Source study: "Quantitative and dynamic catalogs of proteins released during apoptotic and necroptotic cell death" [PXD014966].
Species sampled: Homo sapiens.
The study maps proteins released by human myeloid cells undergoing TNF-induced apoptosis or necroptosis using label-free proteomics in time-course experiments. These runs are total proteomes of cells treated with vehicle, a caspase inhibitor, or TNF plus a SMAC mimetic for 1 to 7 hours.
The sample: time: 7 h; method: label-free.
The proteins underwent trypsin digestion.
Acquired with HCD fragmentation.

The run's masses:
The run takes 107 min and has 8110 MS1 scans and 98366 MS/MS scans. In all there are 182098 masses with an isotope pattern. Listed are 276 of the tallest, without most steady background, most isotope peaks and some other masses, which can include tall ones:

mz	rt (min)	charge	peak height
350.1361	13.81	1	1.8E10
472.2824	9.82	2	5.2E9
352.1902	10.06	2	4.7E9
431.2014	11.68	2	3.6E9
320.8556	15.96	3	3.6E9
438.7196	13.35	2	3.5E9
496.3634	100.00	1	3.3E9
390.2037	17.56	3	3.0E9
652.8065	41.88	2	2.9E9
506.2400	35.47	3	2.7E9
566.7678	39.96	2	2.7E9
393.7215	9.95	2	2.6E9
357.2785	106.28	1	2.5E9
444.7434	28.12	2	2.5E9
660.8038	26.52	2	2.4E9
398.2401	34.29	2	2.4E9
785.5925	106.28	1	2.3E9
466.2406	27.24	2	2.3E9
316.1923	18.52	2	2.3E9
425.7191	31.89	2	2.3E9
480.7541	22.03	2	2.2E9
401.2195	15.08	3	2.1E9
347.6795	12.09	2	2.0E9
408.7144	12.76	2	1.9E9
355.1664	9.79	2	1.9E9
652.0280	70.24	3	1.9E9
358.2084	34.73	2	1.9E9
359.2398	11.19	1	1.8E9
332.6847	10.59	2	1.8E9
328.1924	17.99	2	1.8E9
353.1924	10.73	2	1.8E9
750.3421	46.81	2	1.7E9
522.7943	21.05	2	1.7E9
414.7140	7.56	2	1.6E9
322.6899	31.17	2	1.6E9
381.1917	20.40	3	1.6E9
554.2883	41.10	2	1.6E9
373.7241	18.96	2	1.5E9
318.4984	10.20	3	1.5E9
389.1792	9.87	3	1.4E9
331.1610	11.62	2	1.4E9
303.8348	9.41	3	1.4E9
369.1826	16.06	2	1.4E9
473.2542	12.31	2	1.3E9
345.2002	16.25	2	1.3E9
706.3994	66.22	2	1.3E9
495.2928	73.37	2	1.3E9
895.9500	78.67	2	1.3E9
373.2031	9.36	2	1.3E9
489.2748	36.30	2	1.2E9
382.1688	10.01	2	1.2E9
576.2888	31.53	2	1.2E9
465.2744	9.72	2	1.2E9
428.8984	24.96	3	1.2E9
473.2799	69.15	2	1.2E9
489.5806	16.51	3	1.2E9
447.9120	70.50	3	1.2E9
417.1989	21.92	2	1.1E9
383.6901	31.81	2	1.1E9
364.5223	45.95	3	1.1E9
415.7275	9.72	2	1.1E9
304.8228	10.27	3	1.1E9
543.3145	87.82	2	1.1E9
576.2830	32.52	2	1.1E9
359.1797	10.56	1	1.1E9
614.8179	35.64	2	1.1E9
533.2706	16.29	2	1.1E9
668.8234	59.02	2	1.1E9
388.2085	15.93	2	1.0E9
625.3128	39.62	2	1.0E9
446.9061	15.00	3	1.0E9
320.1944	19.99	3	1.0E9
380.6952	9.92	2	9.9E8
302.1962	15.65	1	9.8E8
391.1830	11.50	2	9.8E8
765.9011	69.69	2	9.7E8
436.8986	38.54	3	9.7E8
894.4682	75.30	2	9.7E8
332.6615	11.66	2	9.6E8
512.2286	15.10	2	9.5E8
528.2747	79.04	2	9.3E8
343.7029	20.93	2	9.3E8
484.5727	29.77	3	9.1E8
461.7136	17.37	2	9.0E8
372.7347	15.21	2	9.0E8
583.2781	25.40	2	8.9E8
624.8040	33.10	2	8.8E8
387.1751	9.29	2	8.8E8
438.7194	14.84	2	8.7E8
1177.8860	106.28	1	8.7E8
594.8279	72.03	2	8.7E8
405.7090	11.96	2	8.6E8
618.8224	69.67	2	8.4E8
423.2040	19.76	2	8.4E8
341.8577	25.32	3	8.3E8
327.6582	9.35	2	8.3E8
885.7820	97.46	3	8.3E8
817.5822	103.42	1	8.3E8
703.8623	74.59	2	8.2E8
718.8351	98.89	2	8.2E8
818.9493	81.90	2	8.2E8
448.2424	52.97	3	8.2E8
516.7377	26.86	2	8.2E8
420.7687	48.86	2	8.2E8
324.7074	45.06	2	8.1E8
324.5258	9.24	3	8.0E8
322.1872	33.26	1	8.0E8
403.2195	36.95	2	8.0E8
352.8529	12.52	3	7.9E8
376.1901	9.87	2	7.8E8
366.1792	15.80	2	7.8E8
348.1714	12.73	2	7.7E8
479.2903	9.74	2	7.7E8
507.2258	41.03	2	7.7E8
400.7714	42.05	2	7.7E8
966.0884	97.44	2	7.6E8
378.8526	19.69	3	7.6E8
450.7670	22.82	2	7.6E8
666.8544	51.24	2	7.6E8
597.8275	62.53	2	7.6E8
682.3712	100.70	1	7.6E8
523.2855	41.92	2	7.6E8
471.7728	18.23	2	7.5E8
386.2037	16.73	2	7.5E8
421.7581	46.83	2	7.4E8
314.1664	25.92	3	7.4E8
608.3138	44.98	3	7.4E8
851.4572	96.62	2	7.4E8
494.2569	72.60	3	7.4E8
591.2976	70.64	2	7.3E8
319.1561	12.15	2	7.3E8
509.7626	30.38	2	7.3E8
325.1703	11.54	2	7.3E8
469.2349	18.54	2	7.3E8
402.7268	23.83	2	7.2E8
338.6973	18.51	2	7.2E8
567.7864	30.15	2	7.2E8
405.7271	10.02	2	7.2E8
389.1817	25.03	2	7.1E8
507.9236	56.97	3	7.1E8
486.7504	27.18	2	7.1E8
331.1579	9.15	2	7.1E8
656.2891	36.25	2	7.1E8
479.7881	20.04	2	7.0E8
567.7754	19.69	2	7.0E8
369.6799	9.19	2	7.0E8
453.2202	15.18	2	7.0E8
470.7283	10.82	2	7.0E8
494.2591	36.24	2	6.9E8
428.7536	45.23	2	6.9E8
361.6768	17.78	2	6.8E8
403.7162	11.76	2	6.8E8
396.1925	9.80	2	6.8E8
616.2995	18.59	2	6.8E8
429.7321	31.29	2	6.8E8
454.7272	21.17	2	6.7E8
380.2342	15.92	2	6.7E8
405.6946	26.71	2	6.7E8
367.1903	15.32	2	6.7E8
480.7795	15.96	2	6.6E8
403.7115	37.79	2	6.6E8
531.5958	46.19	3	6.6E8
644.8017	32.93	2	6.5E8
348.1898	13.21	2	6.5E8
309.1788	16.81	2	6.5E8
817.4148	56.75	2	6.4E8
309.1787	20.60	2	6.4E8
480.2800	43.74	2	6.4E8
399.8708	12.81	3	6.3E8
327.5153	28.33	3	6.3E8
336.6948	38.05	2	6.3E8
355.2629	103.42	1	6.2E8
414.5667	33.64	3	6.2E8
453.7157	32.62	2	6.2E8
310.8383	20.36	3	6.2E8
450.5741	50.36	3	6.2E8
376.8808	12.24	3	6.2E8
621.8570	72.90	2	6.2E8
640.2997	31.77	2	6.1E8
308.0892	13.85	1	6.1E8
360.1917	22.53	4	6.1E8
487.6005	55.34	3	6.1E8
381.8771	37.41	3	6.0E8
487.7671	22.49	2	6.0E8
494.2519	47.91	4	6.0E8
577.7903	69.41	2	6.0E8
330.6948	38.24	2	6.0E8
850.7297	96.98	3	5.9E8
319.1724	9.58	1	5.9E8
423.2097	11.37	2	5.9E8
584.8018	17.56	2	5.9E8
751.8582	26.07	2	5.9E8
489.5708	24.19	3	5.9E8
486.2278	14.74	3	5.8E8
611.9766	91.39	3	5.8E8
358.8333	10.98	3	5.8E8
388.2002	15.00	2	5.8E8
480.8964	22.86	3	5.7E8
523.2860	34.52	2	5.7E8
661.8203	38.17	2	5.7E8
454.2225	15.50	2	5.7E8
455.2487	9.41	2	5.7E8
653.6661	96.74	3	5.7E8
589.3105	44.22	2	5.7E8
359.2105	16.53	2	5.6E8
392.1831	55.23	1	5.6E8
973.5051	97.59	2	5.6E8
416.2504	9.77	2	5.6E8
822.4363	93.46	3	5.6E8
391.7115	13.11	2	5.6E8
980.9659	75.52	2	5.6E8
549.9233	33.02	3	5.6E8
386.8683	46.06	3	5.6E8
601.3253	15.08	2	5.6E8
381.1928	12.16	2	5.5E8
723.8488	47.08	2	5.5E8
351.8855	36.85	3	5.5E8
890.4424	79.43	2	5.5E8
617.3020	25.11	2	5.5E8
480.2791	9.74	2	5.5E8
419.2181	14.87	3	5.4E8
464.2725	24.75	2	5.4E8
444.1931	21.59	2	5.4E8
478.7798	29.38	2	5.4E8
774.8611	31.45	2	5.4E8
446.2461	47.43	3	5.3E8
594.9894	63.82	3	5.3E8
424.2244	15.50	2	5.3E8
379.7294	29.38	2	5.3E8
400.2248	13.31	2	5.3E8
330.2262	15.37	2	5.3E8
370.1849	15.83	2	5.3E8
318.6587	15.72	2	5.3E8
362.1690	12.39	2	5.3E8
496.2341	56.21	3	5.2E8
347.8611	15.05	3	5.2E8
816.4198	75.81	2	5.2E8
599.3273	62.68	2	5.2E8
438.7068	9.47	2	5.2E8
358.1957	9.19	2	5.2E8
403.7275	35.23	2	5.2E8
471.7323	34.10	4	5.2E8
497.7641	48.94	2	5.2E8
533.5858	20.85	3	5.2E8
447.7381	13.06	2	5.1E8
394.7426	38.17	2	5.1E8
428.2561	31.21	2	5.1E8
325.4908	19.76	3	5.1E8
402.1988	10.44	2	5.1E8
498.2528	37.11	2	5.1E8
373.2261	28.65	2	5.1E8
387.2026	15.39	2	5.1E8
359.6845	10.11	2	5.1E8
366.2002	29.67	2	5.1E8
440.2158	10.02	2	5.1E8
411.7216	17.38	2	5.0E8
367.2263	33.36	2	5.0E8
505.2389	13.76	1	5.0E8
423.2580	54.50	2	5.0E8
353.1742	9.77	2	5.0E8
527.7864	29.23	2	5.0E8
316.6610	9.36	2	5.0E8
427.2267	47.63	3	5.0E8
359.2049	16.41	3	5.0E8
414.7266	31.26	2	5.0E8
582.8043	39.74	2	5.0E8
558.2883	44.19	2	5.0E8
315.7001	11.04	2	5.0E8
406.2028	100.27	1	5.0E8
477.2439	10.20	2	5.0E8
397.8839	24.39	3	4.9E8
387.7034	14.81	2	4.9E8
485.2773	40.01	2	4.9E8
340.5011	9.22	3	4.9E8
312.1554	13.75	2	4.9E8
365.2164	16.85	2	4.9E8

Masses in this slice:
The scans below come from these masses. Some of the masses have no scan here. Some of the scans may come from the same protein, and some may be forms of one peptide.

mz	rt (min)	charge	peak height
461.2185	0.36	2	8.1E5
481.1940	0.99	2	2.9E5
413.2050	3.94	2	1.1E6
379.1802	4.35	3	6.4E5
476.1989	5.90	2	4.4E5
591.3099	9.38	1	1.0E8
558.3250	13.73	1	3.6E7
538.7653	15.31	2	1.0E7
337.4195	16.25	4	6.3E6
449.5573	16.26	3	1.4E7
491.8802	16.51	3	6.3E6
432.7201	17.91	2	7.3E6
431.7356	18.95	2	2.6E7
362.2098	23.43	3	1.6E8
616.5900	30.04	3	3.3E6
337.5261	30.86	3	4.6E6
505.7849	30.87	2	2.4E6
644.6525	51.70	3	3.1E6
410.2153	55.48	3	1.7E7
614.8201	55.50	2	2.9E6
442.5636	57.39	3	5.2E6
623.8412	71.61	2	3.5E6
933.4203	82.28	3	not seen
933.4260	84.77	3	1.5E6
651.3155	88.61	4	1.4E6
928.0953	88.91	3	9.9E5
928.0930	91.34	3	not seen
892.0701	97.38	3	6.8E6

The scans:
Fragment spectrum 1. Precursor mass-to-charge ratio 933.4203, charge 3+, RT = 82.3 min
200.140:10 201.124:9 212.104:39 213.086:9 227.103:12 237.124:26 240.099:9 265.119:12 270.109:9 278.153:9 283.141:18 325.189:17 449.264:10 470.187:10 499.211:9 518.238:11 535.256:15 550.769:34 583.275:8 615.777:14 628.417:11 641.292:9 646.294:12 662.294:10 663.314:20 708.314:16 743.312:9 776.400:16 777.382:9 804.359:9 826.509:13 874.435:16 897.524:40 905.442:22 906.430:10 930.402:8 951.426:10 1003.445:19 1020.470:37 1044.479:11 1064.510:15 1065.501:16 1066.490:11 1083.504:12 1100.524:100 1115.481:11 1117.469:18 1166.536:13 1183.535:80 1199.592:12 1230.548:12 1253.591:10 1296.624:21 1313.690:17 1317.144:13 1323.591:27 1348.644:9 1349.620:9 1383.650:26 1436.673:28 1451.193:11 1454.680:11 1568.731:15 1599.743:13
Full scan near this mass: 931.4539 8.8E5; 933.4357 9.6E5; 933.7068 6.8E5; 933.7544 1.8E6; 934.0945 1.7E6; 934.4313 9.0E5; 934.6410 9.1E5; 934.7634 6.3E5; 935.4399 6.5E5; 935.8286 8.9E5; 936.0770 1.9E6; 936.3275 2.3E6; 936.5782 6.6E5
Fragment ions:
y2 278.153
y4 535.256
y5 663.314
y6 776.400
y7 905.442
y8 1020.470
y9 1183.535
y10 1296.624
y11 1383.650
y12 1454.680
y13 1568.731
b6 641.292
b10 1117.469
b11 1230.548
b11^2 615.777
b13^2 708.314
y5-NH3 646.294
y8-NH3 1003.445
y12-H2O 1436.673
b3-H2O 283.141
Proposed peptides:
1. N[+0.9840]GKPENNTM[+15.9949]NINASIYDEIQQEMK (0.60)
2. NGKPEN[+0.9840]NTM[+15.9949]NINASIYDEIQQEMK (0.20)
Same sequence; the site is what is uncertain.

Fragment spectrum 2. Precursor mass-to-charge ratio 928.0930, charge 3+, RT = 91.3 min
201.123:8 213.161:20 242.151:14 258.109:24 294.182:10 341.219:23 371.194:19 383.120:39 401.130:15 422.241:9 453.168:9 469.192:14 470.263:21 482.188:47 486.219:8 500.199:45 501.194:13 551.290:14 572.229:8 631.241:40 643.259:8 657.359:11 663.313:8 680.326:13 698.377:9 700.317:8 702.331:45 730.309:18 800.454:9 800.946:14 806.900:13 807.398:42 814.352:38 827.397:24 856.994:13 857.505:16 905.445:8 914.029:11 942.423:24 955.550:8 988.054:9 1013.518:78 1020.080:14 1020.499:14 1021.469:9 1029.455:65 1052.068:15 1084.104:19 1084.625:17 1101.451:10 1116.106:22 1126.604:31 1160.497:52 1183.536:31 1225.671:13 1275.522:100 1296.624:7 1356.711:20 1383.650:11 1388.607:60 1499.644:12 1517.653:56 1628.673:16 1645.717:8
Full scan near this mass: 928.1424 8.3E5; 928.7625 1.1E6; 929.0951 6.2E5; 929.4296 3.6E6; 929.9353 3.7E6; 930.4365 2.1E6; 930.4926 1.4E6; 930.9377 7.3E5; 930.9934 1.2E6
Fragment ions:
y5 663.313
y7 905.445
y9 1183.536
y10 1296.624
y11 1383.650
b10 1101.451
b13^2 700.317
Proposed peptides:
1. N[+0.9840]GKPENNTMNINASIYDEIQQEMK (0.40)
2. NGKPENNTMN[+0.9840]INASIYDEIQQEMK (0.10)
3. NGKPENN[+0.9840]TMNINASIYDEIQQEMK (0.10)
4. NGKPEN[+0.9840]NTMNINASIYDEIQQEMK (0.05)

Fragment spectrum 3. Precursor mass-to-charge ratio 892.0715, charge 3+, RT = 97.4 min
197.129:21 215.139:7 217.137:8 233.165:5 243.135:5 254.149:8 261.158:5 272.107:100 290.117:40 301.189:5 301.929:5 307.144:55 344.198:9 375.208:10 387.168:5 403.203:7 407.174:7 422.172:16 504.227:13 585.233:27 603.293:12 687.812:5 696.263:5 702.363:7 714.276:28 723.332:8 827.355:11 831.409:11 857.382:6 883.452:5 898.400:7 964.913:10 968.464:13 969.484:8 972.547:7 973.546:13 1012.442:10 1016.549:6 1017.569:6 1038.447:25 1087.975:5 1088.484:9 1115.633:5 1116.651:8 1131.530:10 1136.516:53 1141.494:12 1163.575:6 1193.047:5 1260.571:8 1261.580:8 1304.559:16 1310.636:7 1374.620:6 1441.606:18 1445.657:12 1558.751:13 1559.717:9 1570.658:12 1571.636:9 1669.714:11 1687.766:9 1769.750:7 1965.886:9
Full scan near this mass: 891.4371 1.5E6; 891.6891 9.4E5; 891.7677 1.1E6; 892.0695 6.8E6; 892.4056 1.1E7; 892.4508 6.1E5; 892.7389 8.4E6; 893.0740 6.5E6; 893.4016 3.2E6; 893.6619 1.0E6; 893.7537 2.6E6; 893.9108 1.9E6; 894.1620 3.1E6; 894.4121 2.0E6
Fragment ions:
y2 307.144
y3 422.172
y4 585.233
y5 714.276
y6 827.355
y7 898.400
y8 1012.442
y9 1141.494
y10 1304.559
y11 1441.606
y12 1570.658
y13 1669.714
y15^2 964.913
y16^2 1038.447
y17^2 1087.975
y18^2 1136.516
y19^2 1193.047
b3 290.117
b4 403.203
y5-H2O 696.263
b3-H2O 272.107
a4 375.208
int. PV 197.129
int. IE-CO 215.139
int. IE 243.135
int. PVF 344.198
int. VFC[+57.0215] 407.174
int. PVFC[+57.0215] 504.227
int. PVFC[+57.0215]V 603.293
int. PVFC[+57.0215]VV 702.363
y17^2 iso1 1088.484
Proposed peptides:
1. GTMLPVFC[+57.0215]VVEHYENAIEYDC[+57.0215]K (0.99)

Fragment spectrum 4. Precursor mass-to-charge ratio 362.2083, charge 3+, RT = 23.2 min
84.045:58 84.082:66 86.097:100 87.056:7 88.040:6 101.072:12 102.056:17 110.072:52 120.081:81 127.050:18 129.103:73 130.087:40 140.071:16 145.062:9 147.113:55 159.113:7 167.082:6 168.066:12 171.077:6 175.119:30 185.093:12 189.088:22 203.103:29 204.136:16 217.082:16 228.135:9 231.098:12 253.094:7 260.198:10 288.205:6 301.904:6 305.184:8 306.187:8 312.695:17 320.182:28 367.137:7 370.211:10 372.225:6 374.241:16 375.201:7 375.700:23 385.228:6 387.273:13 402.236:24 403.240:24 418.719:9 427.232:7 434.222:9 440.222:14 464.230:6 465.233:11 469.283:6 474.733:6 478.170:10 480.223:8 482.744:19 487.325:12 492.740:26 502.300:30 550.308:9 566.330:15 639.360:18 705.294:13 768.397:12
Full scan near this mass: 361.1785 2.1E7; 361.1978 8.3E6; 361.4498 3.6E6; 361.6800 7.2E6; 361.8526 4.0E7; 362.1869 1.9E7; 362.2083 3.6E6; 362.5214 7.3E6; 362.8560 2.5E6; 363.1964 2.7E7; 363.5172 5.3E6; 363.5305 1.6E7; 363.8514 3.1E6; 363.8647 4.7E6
Fragment ions:
y1 147.113
y2 260.198
y3^2 159.113
b3 374.241
b4 502.300
b5 639.360
b5^2 320.182
b6 768.397
y1-H2O 129.103
y1-NH3 130.087
b6-H2O^2 375.700
immonium E-H2O 84.045
immonium K-NH3 84.082
immonium L/I 86.097
immonium Q 101.072
immonium E 102.056
immonium H 110.072
immonium F 120.081
Proposed peptides:
1. LFLQHEGLK (0.55)
2. LNYKPPPQK (0.25)
More than one peptide fits the precursor and some of the fragments.

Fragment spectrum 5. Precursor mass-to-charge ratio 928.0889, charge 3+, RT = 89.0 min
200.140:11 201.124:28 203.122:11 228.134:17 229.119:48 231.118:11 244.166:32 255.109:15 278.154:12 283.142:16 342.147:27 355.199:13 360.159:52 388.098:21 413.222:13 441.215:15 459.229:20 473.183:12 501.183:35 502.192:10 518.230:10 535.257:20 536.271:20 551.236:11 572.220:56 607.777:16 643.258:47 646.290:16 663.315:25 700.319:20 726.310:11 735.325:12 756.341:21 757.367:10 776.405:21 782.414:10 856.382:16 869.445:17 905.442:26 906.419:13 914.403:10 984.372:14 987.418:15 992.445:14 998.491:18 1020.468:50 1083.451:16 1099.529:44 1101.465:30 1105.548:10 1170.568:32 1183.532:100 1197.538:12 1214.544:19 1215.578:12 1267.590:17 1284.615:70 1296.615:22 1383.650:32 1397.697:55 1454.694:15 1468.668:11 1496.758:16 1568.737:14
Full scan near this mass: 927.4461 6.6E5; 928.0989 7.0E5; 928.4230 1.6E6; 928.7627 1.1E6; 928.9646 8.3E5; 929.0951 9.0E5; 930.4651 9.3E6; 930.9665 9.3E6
Fragment ions:
y2 278.154
y4 535.257
y5 663.315
y6 776.405
y7 905.442
y8 1020.468
y9 1183.532
y10 1296.615
y11 1383.650
y12 1454.694
y13 1568.737
b8 856.382
b9 987.418
b10 1101.465
b10^2 551.236
b11 1214.544
b11^2 607.777
b13^2 700.319
y4-NH3 518.230
y5-NH3 646.290
b3-H2O 283.142
b10-H2O 1083.451
b14-NH3^2 735.325
int. KPE 355.199
Proposed peptides:
1. N[+0.9840]GKPENNTMNINASIYDEIQQEMK (0.40)
2. NGKPENN[+0.9840]TMNINASIYDEIQQEMK (0.20)
3. NGKPEN[+0.9840]NTMNINASIYDEIQQEMK (0.20)
Same sequence; the site is what is uncertain.

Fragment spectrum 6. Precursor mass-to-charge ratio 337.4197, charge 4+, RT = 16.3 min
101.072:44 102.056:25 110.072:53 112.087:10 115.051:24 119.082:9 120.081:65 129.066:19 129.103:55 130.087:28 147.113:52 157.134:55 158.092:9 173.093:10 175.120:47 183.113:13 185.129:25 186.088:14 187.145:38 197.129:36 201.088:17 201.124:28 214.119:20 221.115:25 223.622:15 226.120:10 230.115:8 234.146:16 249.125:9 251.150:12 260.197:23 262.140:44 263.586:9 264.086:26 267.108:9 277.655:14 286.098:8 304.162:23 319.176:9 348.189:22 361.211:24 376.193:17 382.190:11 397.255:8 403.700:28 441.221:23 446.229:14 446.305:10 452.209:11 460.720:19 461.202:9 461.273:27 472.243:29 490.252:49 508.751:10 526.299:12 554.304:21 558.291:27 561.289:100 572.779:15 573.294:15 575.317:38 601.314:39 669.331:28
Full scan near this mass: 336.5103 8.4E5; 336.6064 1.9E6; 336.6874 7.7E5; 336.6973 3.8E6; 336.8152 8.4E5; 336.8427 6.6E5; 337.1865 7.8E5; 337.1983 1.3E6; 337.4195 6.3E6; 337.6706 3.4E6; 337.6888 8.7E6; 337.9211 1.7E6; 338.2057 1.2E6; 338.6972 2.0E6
Fragment ions:
y1 175.120
y2 304.162
y3 441.221
y3^2 221.115
y4 554.304
y4^2 277.655
y5 669.331
y6^2 403.700
y7^2 460.720
b2 129.066
b3 186.088
y7-NH3^2 452.209
y8-NH3^2 508.751
y9-NH3^2 572.779
a2 101.072
a3 158.092
immonium E 102.056
immonium H 110.072
immonium R-NH3 112.087
Proposed peptides:
1. AGGQINHDLHER (0.99)

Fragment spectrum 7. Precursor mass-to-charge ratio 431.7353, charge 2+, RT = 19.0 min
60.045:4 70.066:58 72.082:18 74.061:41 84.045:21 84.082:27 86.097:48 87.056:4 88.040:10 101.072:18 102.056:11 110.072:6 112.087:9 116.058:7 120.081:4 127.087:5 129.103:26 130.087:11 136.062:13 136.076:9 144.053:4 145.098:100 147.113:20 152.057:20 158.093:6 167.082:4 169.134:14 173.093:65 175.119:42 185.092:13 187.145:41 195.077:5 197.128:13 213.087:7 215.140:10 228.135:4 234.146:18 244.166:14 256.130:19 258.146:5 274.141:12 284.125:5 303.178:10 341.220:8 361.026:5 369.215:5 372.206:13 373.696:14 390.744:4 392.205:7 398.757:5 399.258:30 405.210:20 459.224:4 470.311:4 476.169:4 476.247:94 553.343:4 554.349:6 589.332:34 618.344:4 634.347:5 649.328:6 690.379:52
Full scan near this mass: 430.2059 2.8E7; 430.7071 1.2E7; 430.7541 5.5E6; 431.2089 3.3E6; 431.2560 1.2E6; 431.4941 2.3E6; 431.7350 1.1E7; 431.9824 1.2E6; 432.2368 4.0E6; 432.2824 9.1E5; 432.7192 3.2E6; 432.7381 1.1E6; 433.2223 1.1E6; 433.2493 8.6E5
Fragment ions:
y1 175.119
y3 405.210
y4 476.247
y5 589.332
y6 690.379
b2 173.093
b3 274.141
y1-NH3 158.093
y4-NH3 459.224
y7-H2O^2 372.206
b3-H2O 256.130
b4-H2O 369.215
a1 74.061
a2 145.098
int. TI-CO 187.145
int. TI-H2O 197.128
int. TI 215.140
immonium E-H2O 84.045
immonium L/I 86.097
immonium E 102.056
immonium R-NH3 112.087
Proposed peptides:
1. TATIATER (0.99)

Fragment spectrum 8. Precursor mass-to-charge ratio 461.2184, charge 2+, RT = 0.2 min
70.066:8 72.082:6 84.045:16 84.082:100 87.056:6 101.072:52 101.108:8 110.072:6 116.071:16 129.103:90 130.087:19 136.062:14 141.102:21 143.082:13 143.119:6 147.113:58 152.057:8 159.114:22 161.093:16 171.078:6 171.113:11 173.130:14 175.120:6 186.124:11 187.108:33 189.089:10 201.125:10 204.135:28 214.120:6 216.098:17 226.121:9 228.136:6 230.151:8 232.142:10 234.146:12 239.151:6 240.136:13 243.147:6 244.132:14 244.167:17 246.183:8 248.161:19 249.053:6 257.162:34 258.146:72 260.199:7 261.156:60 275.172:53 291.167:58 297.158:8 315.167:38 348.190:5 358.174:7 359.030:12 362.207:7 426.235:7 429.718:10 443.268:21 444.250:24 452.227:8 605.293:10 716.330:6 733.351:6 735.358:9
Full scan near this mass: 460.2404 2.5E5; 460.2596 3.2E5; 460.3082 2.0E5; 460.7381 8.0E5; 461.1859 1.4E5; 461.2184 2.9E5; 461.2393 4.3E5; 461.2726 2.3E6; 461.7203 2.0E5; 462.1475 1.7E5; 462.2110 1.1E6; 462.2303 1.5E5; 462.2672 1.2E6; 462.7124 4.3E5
Fragment ions:
y1 147.113
y2 248.161
y3 362.207
y5 605.293
y6 733.351
b2 189.089
y1-H2O 129.103
y1-NH3 130.087
y2-H2O 230.151
y6-NH3 716.330
y6-H2O^2 358.174
b2-H2O 171.078
a2 161.093
immonium E-H2O 84.045
immonium K-NH3 84.082
immonium N 87.056
immonium Q 101.072
immonium K 101.108
Proposed peptides:
1. STQENNTK (0.90)

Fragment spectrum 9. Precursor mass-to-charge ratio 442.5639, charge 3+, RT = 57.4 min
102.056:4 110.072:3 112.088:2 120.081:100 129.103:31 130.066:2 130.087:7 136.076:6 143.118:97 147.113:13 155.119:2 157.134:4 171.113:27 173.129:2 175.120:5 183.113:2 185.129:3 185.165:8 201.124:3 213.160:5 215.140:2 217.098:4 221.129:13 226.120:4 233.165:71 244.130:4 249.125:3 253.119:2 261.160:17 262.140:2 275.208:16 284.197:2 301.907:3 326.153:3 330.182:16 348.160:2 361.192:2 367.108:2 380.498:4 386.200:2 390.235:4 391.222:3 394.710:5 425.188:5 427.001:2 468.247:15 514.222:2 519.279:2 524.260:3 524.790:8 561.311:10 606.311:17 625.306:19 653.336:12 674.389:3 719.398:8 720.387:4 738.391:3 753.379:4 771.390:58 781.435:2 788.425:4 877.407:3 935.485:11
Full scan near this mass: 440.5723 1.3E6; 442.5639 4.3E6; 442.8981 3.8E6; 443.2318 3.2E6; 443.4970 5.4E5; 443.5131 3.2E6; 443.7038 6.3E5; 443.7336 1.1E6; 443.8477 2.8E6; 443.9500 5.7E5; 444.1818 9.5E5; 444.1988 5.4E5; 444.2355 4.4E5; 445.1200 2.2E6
Fragment ions:
y1 147.113
y2 262.140
y4^2 253.119
y7 788.425
y7^2 394.710
y8^2 468.247
y9^2 524.790
y10^2 606.311
b9 935.485
y1-H2O 129.103
y1-NH3 130.087
y2-H2O 244.130
y7-NH3 771.390
y7-NH3^2 386.200
int. IGL 284.197
immonium E 102.056
immonium F 120.081
immonium Y 136.076
Proposed peptides:
1. GGYLFIGLNEDK (0.99)

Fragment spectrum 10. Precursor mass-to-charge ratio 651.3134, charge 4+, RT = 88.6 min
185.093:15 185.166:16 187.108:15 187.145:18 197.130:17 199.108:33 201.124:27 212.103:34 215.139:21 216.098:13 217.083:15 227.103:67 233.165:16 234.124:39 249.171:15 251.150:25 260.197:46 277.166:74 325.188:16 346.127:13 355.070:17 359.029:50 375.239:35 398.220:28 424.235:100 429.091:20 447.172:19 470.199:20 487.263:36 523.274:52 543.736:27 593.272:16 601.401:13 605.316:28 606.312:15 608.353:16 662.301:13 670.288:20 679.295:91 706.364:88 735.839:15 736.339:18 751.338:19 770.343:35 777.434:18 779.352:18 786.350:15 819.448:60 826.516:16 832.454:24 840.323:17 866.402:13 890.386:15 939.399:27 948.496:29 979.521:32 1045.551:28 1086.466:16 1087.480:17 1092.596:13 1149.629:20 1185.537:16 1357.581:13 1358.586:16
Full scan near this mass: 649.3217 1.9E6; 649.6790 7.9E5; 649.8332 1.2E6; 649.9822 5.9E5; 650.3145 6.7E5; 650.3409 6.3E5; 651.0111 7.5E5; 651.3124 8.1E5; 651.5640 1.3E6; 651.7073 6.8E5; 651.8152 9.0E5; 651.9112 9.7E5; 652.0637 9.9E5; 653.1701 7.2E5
Fragment ions:
y2 260.197
y5 605.316
y6 706.364
y7 819.448
y8 948.496
y9 1045.551
y9^2 523.274
b2 217.083
b7 840.323
b8 939.399
b8^2 470.199
b9 1086.466
b9^2 543.736
b10 1185.537
b10^2 593.272
b12 1357.581
b12^2 679.295
b13^2 735.839
b14^2 779.352
b12-H2O^2 670.288
b14-H2O^2 770.343
int. TED 346.127
int. TTED 447.172
b13^2 iso1 736.339
b12 iso1 1358.586
Proposed peptides:
1. DTSN[+0.9840]HFHVFVGDLSPEITTEDIK (0.90)

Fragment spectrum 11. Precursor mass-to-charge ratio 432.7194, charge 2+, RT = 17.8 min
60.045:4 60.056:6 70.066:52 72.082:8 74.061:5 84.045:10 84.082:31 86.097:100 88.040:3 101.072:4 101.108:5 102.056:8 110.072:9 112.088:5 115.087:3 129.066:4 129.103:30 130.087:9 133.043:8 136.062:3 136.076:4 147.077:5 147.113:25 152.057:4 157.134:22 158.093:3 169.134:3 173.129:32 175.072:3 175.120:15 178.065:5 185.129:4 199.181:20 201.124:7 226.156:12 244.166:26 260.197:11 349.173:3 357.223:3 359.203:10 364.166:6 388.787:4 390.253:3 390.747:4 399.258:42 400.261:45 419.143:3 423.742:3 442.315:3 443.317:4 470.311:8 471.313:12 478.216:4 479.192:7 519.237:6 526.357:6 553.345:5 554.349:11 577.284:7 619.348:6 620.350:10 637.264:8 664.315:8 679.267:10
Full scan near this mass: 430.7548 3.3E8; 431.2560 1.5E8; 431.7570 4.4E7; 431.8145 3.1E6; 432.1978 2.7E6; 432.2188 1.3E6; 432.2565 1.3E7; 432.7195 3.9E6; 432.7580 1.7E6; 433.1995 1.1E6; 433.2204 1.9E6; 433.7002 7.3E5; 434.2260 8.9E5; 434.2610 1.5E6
Fragment ions:
y1 147.113
y3 349.173
y4 478.216
y5 577.284
b2 175.072
y1-H2O 129.103
y1-NH3 130.087
a1 60.045
a2 147.077
immonium V 72.082
immonium E-H2O 84.045
immonium K-NH3 84.082
immonium L/I 86.097
immonium D 88.040
immonium K 101.108
immonium E 102.056
Proposed peptides:
1. SSLVESDK (0.98)

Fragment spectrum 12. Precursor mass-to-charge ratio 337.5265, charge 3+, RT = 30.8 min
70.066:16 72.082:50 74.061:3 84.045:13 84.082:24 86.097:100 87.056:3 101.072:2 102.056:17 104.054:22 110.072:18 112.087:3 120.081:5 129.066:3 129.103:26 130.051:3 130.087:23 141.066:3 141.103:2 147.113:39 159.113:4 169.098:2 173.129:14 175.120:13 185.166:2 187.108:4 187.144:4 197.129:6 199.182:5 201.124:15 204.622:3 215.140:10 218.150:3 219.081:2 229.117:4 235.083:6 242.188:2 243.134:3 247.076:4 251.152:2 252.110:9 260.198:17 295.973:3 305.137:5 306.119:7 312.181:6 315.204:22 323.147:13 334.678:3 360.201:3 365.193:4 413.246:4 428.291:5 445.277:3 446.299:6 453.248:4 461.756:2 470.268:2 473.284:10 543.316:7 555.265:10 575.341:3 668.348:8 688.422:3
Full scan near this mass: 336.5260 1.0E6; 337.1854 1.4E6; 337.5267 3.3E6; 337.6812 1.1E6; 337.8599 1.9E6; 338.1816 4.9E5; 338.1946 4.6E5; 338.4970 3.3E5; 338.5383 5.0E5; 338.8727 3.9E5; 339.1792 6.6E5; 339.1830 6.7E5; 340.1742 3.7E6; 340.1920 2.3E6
Fragment ions:
y1 147.113
y1^2 74.061
y2 260.198
y4 446.299
y5 575.341
y6 688.422
y7^2 413.246
y8^2 470.268
b3 323.147
y1-H2O 129.103
y1-NH3 130.087
y2-H2O 242.188
y4-H2O 428.291
y4-NH3^2 215.140
y8-NH3^2 461.756
b3-H2O 305.137
b3-NH3 306.119
int. SV-CO 159.113
int. SV-H2O 169.098
int. SV 187.108
int. IE 243.134
int. HI 251.152
int. NH 252.110
int. NHI 365.193
immonium V 72.082
immonium E-H2O 84.045
immonium K-NH3 84.082
immonium L/I 86.097
immonium N 87.056
immonium E 102.056
immonium H 110.072
Proposed peptides:
1. ANHIESVIK (0.99)

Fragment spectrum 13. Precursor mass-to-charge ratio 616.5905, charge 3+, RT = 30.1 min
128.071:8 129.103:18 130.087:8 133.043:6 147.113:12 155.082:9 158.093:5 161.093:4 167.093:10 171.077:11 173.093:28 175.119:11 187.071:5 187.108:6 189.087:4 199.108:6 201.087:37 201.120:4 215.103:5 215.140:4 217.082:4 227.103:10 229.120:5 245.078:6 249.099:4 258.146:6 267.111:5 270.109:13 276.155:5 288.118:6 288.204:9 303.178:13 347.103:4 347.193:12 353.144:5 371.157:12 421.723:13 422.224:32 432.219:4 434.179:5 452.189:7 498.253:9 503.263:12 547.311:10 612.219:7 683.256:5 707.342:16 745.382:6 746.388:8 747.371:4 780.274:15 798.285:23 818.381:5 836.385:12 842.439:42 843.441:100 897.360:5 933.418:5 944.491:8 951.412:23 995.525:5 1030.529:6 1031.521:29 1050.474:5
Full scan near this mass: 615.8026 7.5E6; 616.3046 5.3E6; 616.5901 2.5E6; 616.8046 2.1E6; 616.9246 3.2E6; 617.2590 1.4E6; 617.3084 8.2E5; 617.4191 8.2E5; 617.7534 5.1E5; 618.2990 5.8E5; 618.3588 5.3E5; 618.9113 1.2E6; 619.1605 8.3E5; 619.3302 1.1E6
Fragment ions:
y1 147.113
y2 276.155
y3 347.193
y5 547.311
y6 707.342
y7 836.385
y8 951.412
y9 1050.474
b2 267.111
b4 452.189
b5 612.219
b6 683.256
b7 798.285
b8 897.360
y1-H2O 129.103
y1-NH3 130.087
y2-H2O 258.146
y7-H2O 818.381
b2-H2O 249.099
b4-H2O 434.179
b7-H2O 780.274
int. C[+57.0215]AD 347.103
immonium C(cam) 133.043
Proposed peptides:
1. EHGQC[+57.0215]ADVDEC[+57.0215]SLAEK (0.99)
Probable co-eluting peptide: AESTPEIAEQR, 2+, precursor 615.80. Ions: y1 175.119, b2 201.087, b3 288.118, y2 303.178, y3 432.219, y6 745.382, y7 842.439

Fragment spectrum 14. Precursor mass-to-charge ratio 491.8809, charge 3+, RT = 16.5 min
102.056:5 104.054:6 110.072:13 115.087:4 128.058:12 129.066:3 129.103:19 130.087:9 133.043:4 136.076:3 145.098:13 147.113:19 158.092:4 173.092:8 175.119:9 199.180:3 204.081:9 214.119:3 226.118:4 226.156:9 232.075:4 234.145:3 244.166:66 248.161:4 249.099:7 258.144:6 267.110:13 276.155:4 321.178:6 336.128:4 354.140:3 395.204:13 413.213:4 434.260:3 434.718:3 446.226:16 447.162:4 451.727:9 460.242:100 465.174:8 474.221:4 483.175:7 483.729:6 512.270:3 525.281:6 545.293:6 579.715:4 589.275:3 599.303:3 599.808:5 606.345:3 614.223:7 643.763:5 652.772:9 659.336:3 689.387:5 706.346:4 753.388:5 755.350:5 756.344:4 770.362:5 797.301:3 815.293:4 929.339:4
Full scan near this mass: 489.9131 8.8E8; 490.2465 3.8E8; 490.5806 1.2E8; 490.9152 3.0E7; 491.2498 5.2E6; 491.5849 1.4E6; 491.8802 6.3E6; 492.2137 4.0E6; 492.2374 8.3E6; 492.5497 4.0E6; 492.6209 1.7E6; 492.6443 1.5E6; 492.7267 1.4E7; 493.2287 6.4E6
Fragment ions:
y1 147.113
y2 244.166
y4 446.226
y5 545.293
y6 659.336
b2 267.110
b3 354.140
b4 483.175
b5 614.223
b7 815.293
b8 929.339
b8^2 465.174
y1-H2O 129.103
y1-NH3 130.087
y2-H2O 226.156
y7-NH3 756.344
b2-H2O 249.099
b3-H2O 336.128
b7-H2O 797.301
a1 102.056
int. MSNN 447.162
immonium M 104.054
immonium H 110.072
Proposed peptides:
1. EHSEMSNNVSDPK (0.99)

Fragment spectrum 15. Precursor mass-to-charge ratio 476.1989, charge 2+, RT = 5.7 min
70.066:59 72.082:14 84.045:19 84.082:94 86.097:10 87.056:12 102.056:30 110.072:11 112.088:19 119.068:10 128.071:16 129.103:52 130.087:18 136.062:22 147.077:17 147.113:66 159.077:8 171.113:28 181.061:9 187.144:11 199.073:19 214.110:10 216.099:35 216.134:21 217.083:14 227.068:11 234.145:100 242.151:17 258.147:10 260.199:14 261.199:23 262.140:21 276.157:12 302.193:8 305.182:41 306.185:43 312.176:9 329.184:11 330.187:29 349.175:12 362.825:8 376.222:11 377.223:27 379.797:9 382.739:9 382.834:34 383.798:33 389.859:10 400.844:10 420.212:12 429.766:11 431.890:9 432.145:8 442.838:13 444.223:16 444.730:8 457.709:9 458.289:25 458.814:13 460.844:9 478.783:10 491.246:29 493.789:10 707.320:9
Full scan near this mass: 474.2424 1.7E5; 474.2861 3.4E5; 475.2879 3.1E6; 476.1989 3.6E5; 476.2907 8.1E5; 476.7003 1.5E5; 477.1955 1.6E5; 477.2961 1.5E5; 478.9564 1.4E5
Fragment ions:
y1 147.113
y2 234.145
y3 349.175
y4 420.212
y5 491.246
y7 707.320
y1-H2O 129.103
y1-NH3 130.087
y2-H2O 216.134
b2-H2O 227.068
a1 102.056
a2 217.083
immonium E-H2O 84.045
immonium K-NH3 84.082
Proposed peptides:
1. EDSEAADSK (0.99)

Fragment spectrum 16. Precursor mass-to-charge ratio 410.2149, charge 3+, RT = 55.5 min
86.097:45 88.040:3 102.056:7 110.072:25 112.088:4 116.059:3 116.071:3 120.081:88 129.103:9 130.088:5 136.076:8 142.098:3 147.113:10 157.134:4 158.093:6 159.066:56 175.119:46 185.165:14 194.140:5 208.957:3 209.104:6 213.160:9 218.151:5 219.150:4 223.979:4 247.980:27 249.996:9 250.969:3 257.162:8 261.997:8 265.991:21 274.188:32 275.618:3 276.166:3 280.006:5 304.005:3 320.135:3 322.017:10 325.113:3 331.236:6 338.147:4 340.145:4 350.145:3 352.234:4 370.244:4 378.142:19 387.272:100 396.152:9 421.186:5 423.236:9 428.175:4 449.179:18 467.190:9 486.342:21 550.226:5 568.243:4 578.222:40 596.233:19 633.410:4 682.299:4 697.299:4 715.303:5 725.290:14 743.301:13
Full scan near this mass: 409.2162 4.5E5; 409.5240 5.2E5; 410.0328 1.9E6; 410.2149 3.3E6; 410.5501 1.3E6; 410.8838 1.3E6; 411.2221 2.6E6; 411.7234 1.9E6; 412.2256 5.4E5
Fragment ions:
y1 175.119
y2 274.188
y3 387.272
y3^2 194.140
y4 486.342
y5 633.410
b3 396.152
b4 467.190
b5 596.233
b6 743.301
y1-NH3 158.093
y2-NH3 257.162
y3-NH3 370.244
b3-H2O 378.142
b4-H2O 449.179
b5-H2O 578.222
b6-H2O 725.290
a1 102.056
a6 715.303
int. VL-CO 185.165
int. HA 209.104
int. VL 213.160
int. EHA-H2O 320.135
int. EHA 338.147
immonium L/I 86.097
immonium H 110.072
immonium R-NH3 112.088
immonium F 120.081
Proposed peptides:
1. EEHAEFVLVR (0.99)

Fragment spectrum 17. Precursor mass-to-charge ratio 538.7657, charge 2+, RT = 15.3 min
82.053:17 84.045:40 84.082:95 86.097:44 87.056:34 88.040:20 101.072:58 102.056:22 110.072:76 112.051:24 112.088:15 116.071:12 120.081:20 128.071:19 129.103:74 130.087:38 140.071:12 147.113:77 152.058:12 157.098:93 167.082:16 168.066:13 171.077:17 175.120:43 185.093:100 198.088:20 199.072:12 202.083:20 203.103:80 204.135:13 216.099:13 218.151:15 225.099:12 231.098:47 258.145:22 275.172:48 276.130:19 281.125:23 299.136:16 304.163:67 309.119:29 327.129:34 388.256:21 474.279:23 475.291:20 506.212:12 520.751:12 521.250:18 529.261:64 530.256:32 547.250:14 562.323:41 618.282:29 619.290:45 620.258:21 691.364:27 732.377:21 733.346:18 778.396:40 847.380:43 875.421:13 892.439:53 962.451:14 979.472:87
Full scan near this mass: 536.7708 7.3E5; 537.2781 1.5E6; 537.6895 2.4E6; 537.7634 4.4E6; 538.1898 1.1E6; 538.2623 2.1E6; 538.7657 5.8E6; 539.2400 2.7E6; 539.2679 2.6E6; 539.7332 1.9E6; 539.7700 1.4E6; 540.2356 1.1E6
Fragment ions:
y1 147.113
y2 218.151
y3 275.172
y4 388.256
y5 475.291
y6 562.323
y7 691.364
y8 778.396
y9 892.439
y10 979.472
b2 185.093
b3 299.136
y1-H2O 129.103
y1-NH3 130.087
y3-NH3 258.145
y9-NH3 875.421
y10-NH3 962.451
b2-H2O 167.082
b3-H2O 281.125
a2 157.098
prec-NH3^2 530.256
immonium E-H2O 84.045
immonium K-NH3 84.082
immonium L/I 86.097
immonium N 87.056
immonium E 102.056
Proposed peptides:
1. PSNSESSLGAK (0.99)

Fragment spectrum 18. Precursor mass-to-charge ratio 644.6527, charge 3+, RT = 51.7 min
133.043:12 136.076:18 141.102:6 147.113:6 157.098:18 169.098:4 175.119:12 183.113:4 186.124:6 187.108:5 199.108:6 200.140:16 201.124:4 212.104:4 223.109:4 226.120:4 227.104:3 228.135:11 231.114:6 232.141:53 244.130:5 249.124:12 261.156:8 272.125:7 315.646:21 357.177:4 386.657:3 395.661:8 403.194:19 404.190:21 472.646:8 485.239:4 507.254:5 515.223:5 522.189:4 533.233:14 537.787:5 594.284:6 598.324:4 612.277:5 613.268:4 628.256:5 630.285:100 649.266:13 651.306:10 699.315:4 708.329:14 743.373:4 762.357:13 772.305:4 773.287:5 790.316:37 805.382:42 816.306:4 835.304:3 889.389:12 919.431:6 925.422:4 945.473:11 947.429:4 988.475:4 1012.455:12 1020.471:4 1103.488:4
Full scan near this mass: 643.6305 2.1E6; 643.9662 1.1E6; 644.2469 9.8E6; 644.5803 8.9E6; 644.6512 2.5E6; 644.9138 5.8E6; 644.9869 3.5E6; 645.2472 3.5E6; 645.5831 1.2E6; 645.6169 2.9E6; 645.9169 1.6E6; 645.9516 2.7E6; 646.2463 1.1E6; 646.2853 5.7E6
Fragment ions:
y1 175.119
y5 507.254
y6 594.284
y7 651.306
y8 708.329
y9 805.382
y9^2 403.194
y10 919.431
y11 1020.471
b2 228.135
b3 357.177
b4 485.239
b5 598.324
a2 200.140
int. PGG 212.104
Proposed peptides:
1. NLEQLGGTVTNPGGSGTSSR (0.99)

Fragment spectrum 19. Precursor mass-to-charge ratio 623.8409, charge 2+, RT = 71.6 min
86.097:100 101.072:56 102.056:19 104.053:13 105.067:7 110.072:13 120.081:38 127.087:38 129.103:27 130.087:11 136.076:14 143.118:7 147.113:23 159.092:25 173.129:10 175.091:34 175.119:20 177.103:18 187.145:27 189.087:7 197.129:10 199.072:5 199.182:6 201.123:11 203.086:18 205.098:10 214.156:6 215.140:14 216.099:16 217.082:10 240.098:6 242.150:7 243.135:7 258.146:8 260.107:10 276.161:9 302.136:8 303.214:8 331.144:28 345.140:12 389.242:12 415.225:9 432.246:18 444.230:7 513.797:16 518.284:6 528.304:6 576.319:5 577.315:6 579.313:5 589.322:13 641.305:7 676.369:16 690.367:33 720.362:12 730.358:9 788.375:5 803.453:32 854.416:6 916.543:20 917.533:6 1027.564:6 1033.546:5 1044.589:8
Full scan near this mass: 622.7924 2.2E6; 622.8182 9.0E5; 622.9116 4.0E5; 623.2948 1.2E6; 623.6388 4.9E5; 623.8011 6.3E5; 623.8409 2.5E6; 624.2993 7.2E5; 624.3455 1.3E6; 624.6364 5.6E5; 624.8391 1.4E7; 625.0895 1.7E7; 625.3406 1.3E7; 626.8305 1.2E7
Fragment ions:
y1 147.113
y4 432.246
y5 579.313
y6 676.369
b2 216.099
b3 345.140
y1-H2O 129.103
y1-NH3 130.087
y4-NH3 415.225
b2-NH3 199.072
immonium L/I 86.097
immonium Q 101.072
immonium E 102.056
immonium F 120.081
Proposed peptides:
1. SQEIIPFPSTK (0.80)

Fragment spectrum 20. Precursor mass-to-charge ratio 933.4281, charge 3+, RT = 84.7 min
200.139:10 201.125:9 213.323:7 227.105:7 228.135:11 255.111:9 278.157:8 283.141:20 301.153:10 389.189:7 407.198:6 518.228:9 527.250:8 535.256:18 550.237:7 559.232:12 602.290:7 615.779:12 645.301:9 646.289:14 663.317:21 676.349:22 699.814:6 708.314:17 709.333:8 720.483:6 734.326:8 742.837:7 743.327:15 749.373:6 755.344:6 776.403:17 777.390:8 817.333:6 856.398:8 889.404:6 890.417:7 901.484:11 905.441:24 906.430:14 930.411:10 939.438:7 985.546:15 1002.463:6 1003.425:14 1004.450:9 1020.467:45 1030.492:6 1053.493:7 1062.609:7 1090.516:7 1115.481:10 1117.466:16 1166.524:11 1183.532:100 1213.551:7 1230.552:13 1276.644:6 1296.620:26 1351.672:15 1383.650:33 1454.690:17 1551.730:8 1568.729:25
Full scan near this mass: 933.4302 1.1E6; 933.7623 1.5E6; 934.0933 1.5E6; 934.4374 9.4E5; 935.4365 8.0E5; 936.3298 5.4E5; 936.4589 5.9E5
Fragment ions:
y2 278.157
y3 407.198
y4 535.256
y5 663.317
y6 776.403
y7 905.441
y8 1020.467
y9 1183.532
y10 1296.620
y11 1383.650
y12 1454.690
y13 1568.729
b3 301.153
b5 527.250
b7 755.344
b9 1003.425
b10 1117.466
b10^2 559.232
b11 1230.552
b11^2 615.779
b13^2 708.314
y3-H2O 389.189
y4-NH3 518.228
y5-H2O 645.301
y5-NH3 646.289
y8-H2O 1002.463
y9-NH3 1166.524
y13-NH3 1551.730
b3-H2O 283.141
b10-H2O^2 550.237
b13-NH3^2 699.814
b14-H2O^2 742.837
b14-NH3^2 743.327
int. NI-CO 200.139
int. SI 201.125
int. PE 227.105
int. NI 228.135
Proposed peptides:
1. N[+0.9840]GKPENNTM[+15.9949]NINASIYDEIQQEMK (0.98)

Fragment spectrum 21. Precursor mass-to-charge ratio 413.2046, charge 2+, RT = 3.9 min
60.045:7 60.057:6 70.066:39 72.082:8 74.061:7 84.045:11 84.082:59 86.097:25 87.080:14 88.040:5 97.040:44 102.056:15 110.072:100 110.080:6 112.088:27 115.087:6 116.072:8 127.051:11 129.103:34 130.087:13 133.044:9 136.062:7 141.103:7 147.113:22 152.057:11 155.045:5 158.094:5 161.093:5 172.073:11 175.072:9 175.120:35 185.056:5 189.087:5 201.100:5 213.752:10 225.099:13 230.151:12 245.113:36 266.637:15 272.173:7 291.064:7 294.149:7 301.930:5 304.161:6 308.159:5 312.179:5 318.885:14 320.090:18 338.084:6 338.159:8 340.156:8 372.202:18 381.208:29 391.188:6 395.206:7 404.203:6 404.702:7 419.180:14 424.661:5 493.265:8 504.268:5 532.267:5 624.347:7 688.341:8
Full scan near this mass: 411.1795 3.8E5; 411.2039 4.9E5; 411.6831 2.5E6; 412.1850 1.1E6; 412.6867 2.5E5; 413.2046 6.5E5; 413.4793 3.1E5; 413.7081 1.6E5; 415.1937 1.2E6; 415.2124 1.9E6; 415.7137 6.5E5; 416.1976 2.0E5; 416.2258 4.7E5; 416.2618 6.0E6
Fragment ions:
y1 147.113
y2 294.149
y6 688.341
b2 225.099
b4 419.180
b5 532.267
b5^2 266.637
b6^2 340.156
y1-H2O 129.103
y1-NH3 130.087
y2-CH4SO 230.151
y6-CH4SO 624.347
a4 391.188
a5 504.268
prec-CH4SO^2 381.208
prec-H2O^2 404.203
int. SGHL 395.206
immonium S 60.045
immonium K-NH3 84.082
immonium L/I 86.097
immonium H 110.072
prec-H2O^2 iso1 404.702
Proposed peptides:
1. HSGHLM[+15.9949]K (0.98)

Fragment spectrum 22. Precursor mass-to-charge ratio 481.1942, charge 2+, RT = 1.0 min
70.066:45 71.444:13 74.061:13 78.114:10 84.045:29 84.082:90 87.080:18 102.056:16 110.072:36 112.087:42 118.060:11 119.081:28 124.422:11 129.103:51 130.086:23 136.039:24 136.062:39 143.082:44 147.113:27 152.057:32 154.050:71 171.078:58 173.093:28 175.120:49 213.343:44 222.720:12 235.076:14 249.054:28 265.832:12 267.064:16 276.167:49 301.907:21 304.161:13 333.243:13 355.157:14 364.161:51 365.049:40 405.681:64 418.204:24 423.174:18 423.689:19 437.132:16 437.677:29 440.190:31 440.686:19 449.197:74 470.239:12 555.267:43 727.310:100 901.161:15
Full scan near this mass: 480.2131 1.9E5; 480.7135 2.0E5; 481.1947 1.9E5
Fragment ions:
y1 175.120
y2 304.161
y3 418.204
y4 555.267
y6 727.310
y6^2 364.161
y7^2 437.677
b2 235.076
y6-H2O^2 355.157
y7-CH4SO^2 405.681
b2-CH4SO 171.078
prec-CH4SO^2 449.197
immonium E-H2O 84.045
immonium E 102.056
immonium H 110.072
immonium R-NH3 112.087
Proposed peptides:
1. SM[+15.9949]GDHNER (0.99)

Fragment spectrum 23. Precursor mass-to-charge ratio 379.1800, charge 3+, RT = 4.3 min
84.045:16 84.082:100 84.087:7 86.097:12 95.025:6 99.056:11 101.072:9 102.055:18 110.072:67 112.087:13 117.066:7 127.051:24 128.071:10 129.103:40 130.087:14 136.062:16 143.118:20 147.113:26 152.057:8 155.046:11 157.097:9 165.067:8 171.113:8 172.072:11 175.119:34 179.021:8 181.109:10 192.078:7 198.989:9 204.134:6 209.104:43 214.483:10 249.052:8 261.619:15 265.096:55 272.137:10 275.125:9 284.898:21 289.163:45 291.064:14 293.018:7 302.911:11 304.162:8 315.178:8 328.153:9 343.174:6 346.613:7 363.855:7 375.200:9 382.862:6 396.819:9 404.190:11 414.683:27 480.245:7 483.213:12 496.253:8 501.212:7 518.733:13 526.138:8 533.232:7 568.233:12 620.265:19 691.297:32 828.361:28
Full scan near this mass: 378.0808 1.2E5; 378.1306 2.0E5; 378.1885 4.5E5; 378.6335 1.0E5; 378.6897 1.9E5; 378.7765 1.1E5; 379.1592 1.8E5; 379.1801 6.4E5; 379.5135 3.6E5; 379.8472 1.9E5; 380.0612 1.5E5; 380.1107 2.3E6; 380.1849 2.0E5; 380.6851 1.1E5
Fragment ions:
y1 175.119
y2 289.163
y3 404.190
y4 533.232
y5 620.265
y6 691.297
y7 828.361
y7^2 414.683
y8^2 483.213
y9^2 518.733
b2 171.113
y2-NH3 272.137
a2 143.118
immonium E-H2O 84.045
immonium E 102.055
immonium H 110.072
immonium R-NH3 112.087
Proposed peptides:
1. VAHHASEN[+0.9840]NR (0.98)

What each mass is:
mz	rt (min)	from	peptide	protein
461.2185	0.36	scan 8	STQENNTK	TIAL1
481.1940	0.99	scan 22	SM[+15.9949]GDHNER	MDN1
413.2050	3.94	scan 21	HSGHLM[+15.9949]K	SATB1
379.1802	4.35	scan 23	VAHHASEN[+0.9840]NR	ADK
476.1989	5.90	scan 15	EDSEAADSK	CRYBG1
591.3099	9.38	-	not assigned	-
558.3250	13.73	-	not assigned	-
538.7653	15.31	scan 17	PSNSESSLGAK	NSRP1
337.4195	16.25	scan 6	AGGQINHDLHER	MDN1
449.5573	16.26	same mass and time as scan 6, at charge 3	AGGQINHDLHER	MDN1
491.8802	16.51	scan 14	EHSEMSNNVSDPK	SATB1
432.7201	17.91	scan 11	SSLVESDK	MDN1
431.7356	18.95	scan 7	TATIATER	SATB1
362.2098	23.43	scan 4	LFLQHEGLK (uncertain)	SLFN12, if the peptide is right
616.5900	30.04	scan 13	EHGQC[+57.0215]ADVDEC[+57.0215]SLAEK	CRELD2
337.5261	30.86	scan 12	ANHIESVIK	CRYBG1
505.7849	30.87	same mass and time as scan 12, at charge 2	ANHIESVIK	CRYBG1
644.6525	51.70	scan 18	NLEQLGGTVTNPGGSGTSSR	STXBP2
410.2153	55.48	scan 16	EEHAEFVLVR	SATB1 (or a close relative)
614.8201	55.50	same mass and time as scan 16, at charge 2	EEHAEFVLVR	SATB1 (or a close relative)
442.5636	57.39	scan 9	GGYLFIGLNEDK	SLFN12
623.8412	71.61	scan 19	SQEIIPFPSTK (uncertain)	TDP2, if the peptide is right
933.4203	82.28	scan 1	N[+0.9840]GKPENNTM[+15.9949]NINASIYDEIQQEMK (uncertain)	SATB1, if the peptide is right
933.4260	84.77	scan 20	N[+0.9840]GKPENNTM[+15.9949]NINASIYDEIQQEMK	SATB1
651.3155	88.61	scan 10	DTSN[+0.9840]HFHVFVGDLSPEITTEDIK	TIAL1
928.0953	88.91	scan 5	N[+0.9840]GKPENNTMNINASIYDEIQQEMK (only a guess)	SATB1, if the peptide is right
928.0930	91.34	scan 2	N[+0.9840]GKPENNTMNINASIYDEIQQEMK (only a guess)	SATB1, if the peptide is right
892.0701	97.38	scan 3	GTMLPVFC[+57.0215]VVEHYENAIEYDC[+57.0215]K	SATB1

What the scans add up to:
- Scans 3, 7, 14, 16, 20 and 21: 6 peptides of DNA-binding protein SATB1 (SATB1, Q01826). These scans cover residues 12-24, 59-65, 71-102 and 476-507 of its 763 residues. 1 of the peptides could also come from a close relative. Scans 1, 2 and 5 may belong here too.
- Scans 6, 11 and 22: 3 peptides of Midasin (MDN1, Q9NU22). These scans cover residues 82-93, 3987-3994 and 5109-5116 of its 5596 residues.
- Scans 8 and 10: 2 peptides of Nucleolysin TIAR (TIAL1, Q01085). These scans cover residues 92-114 and 182-189 of its 375 residues.
- Scans 12 and 15: 2 peptides of Beta/gamma crystallin domain-containing protein 1 (CRYBG1, Q9Y4K1). These scans cover residues 816-824 and 1370-1378 of its 2131 residues.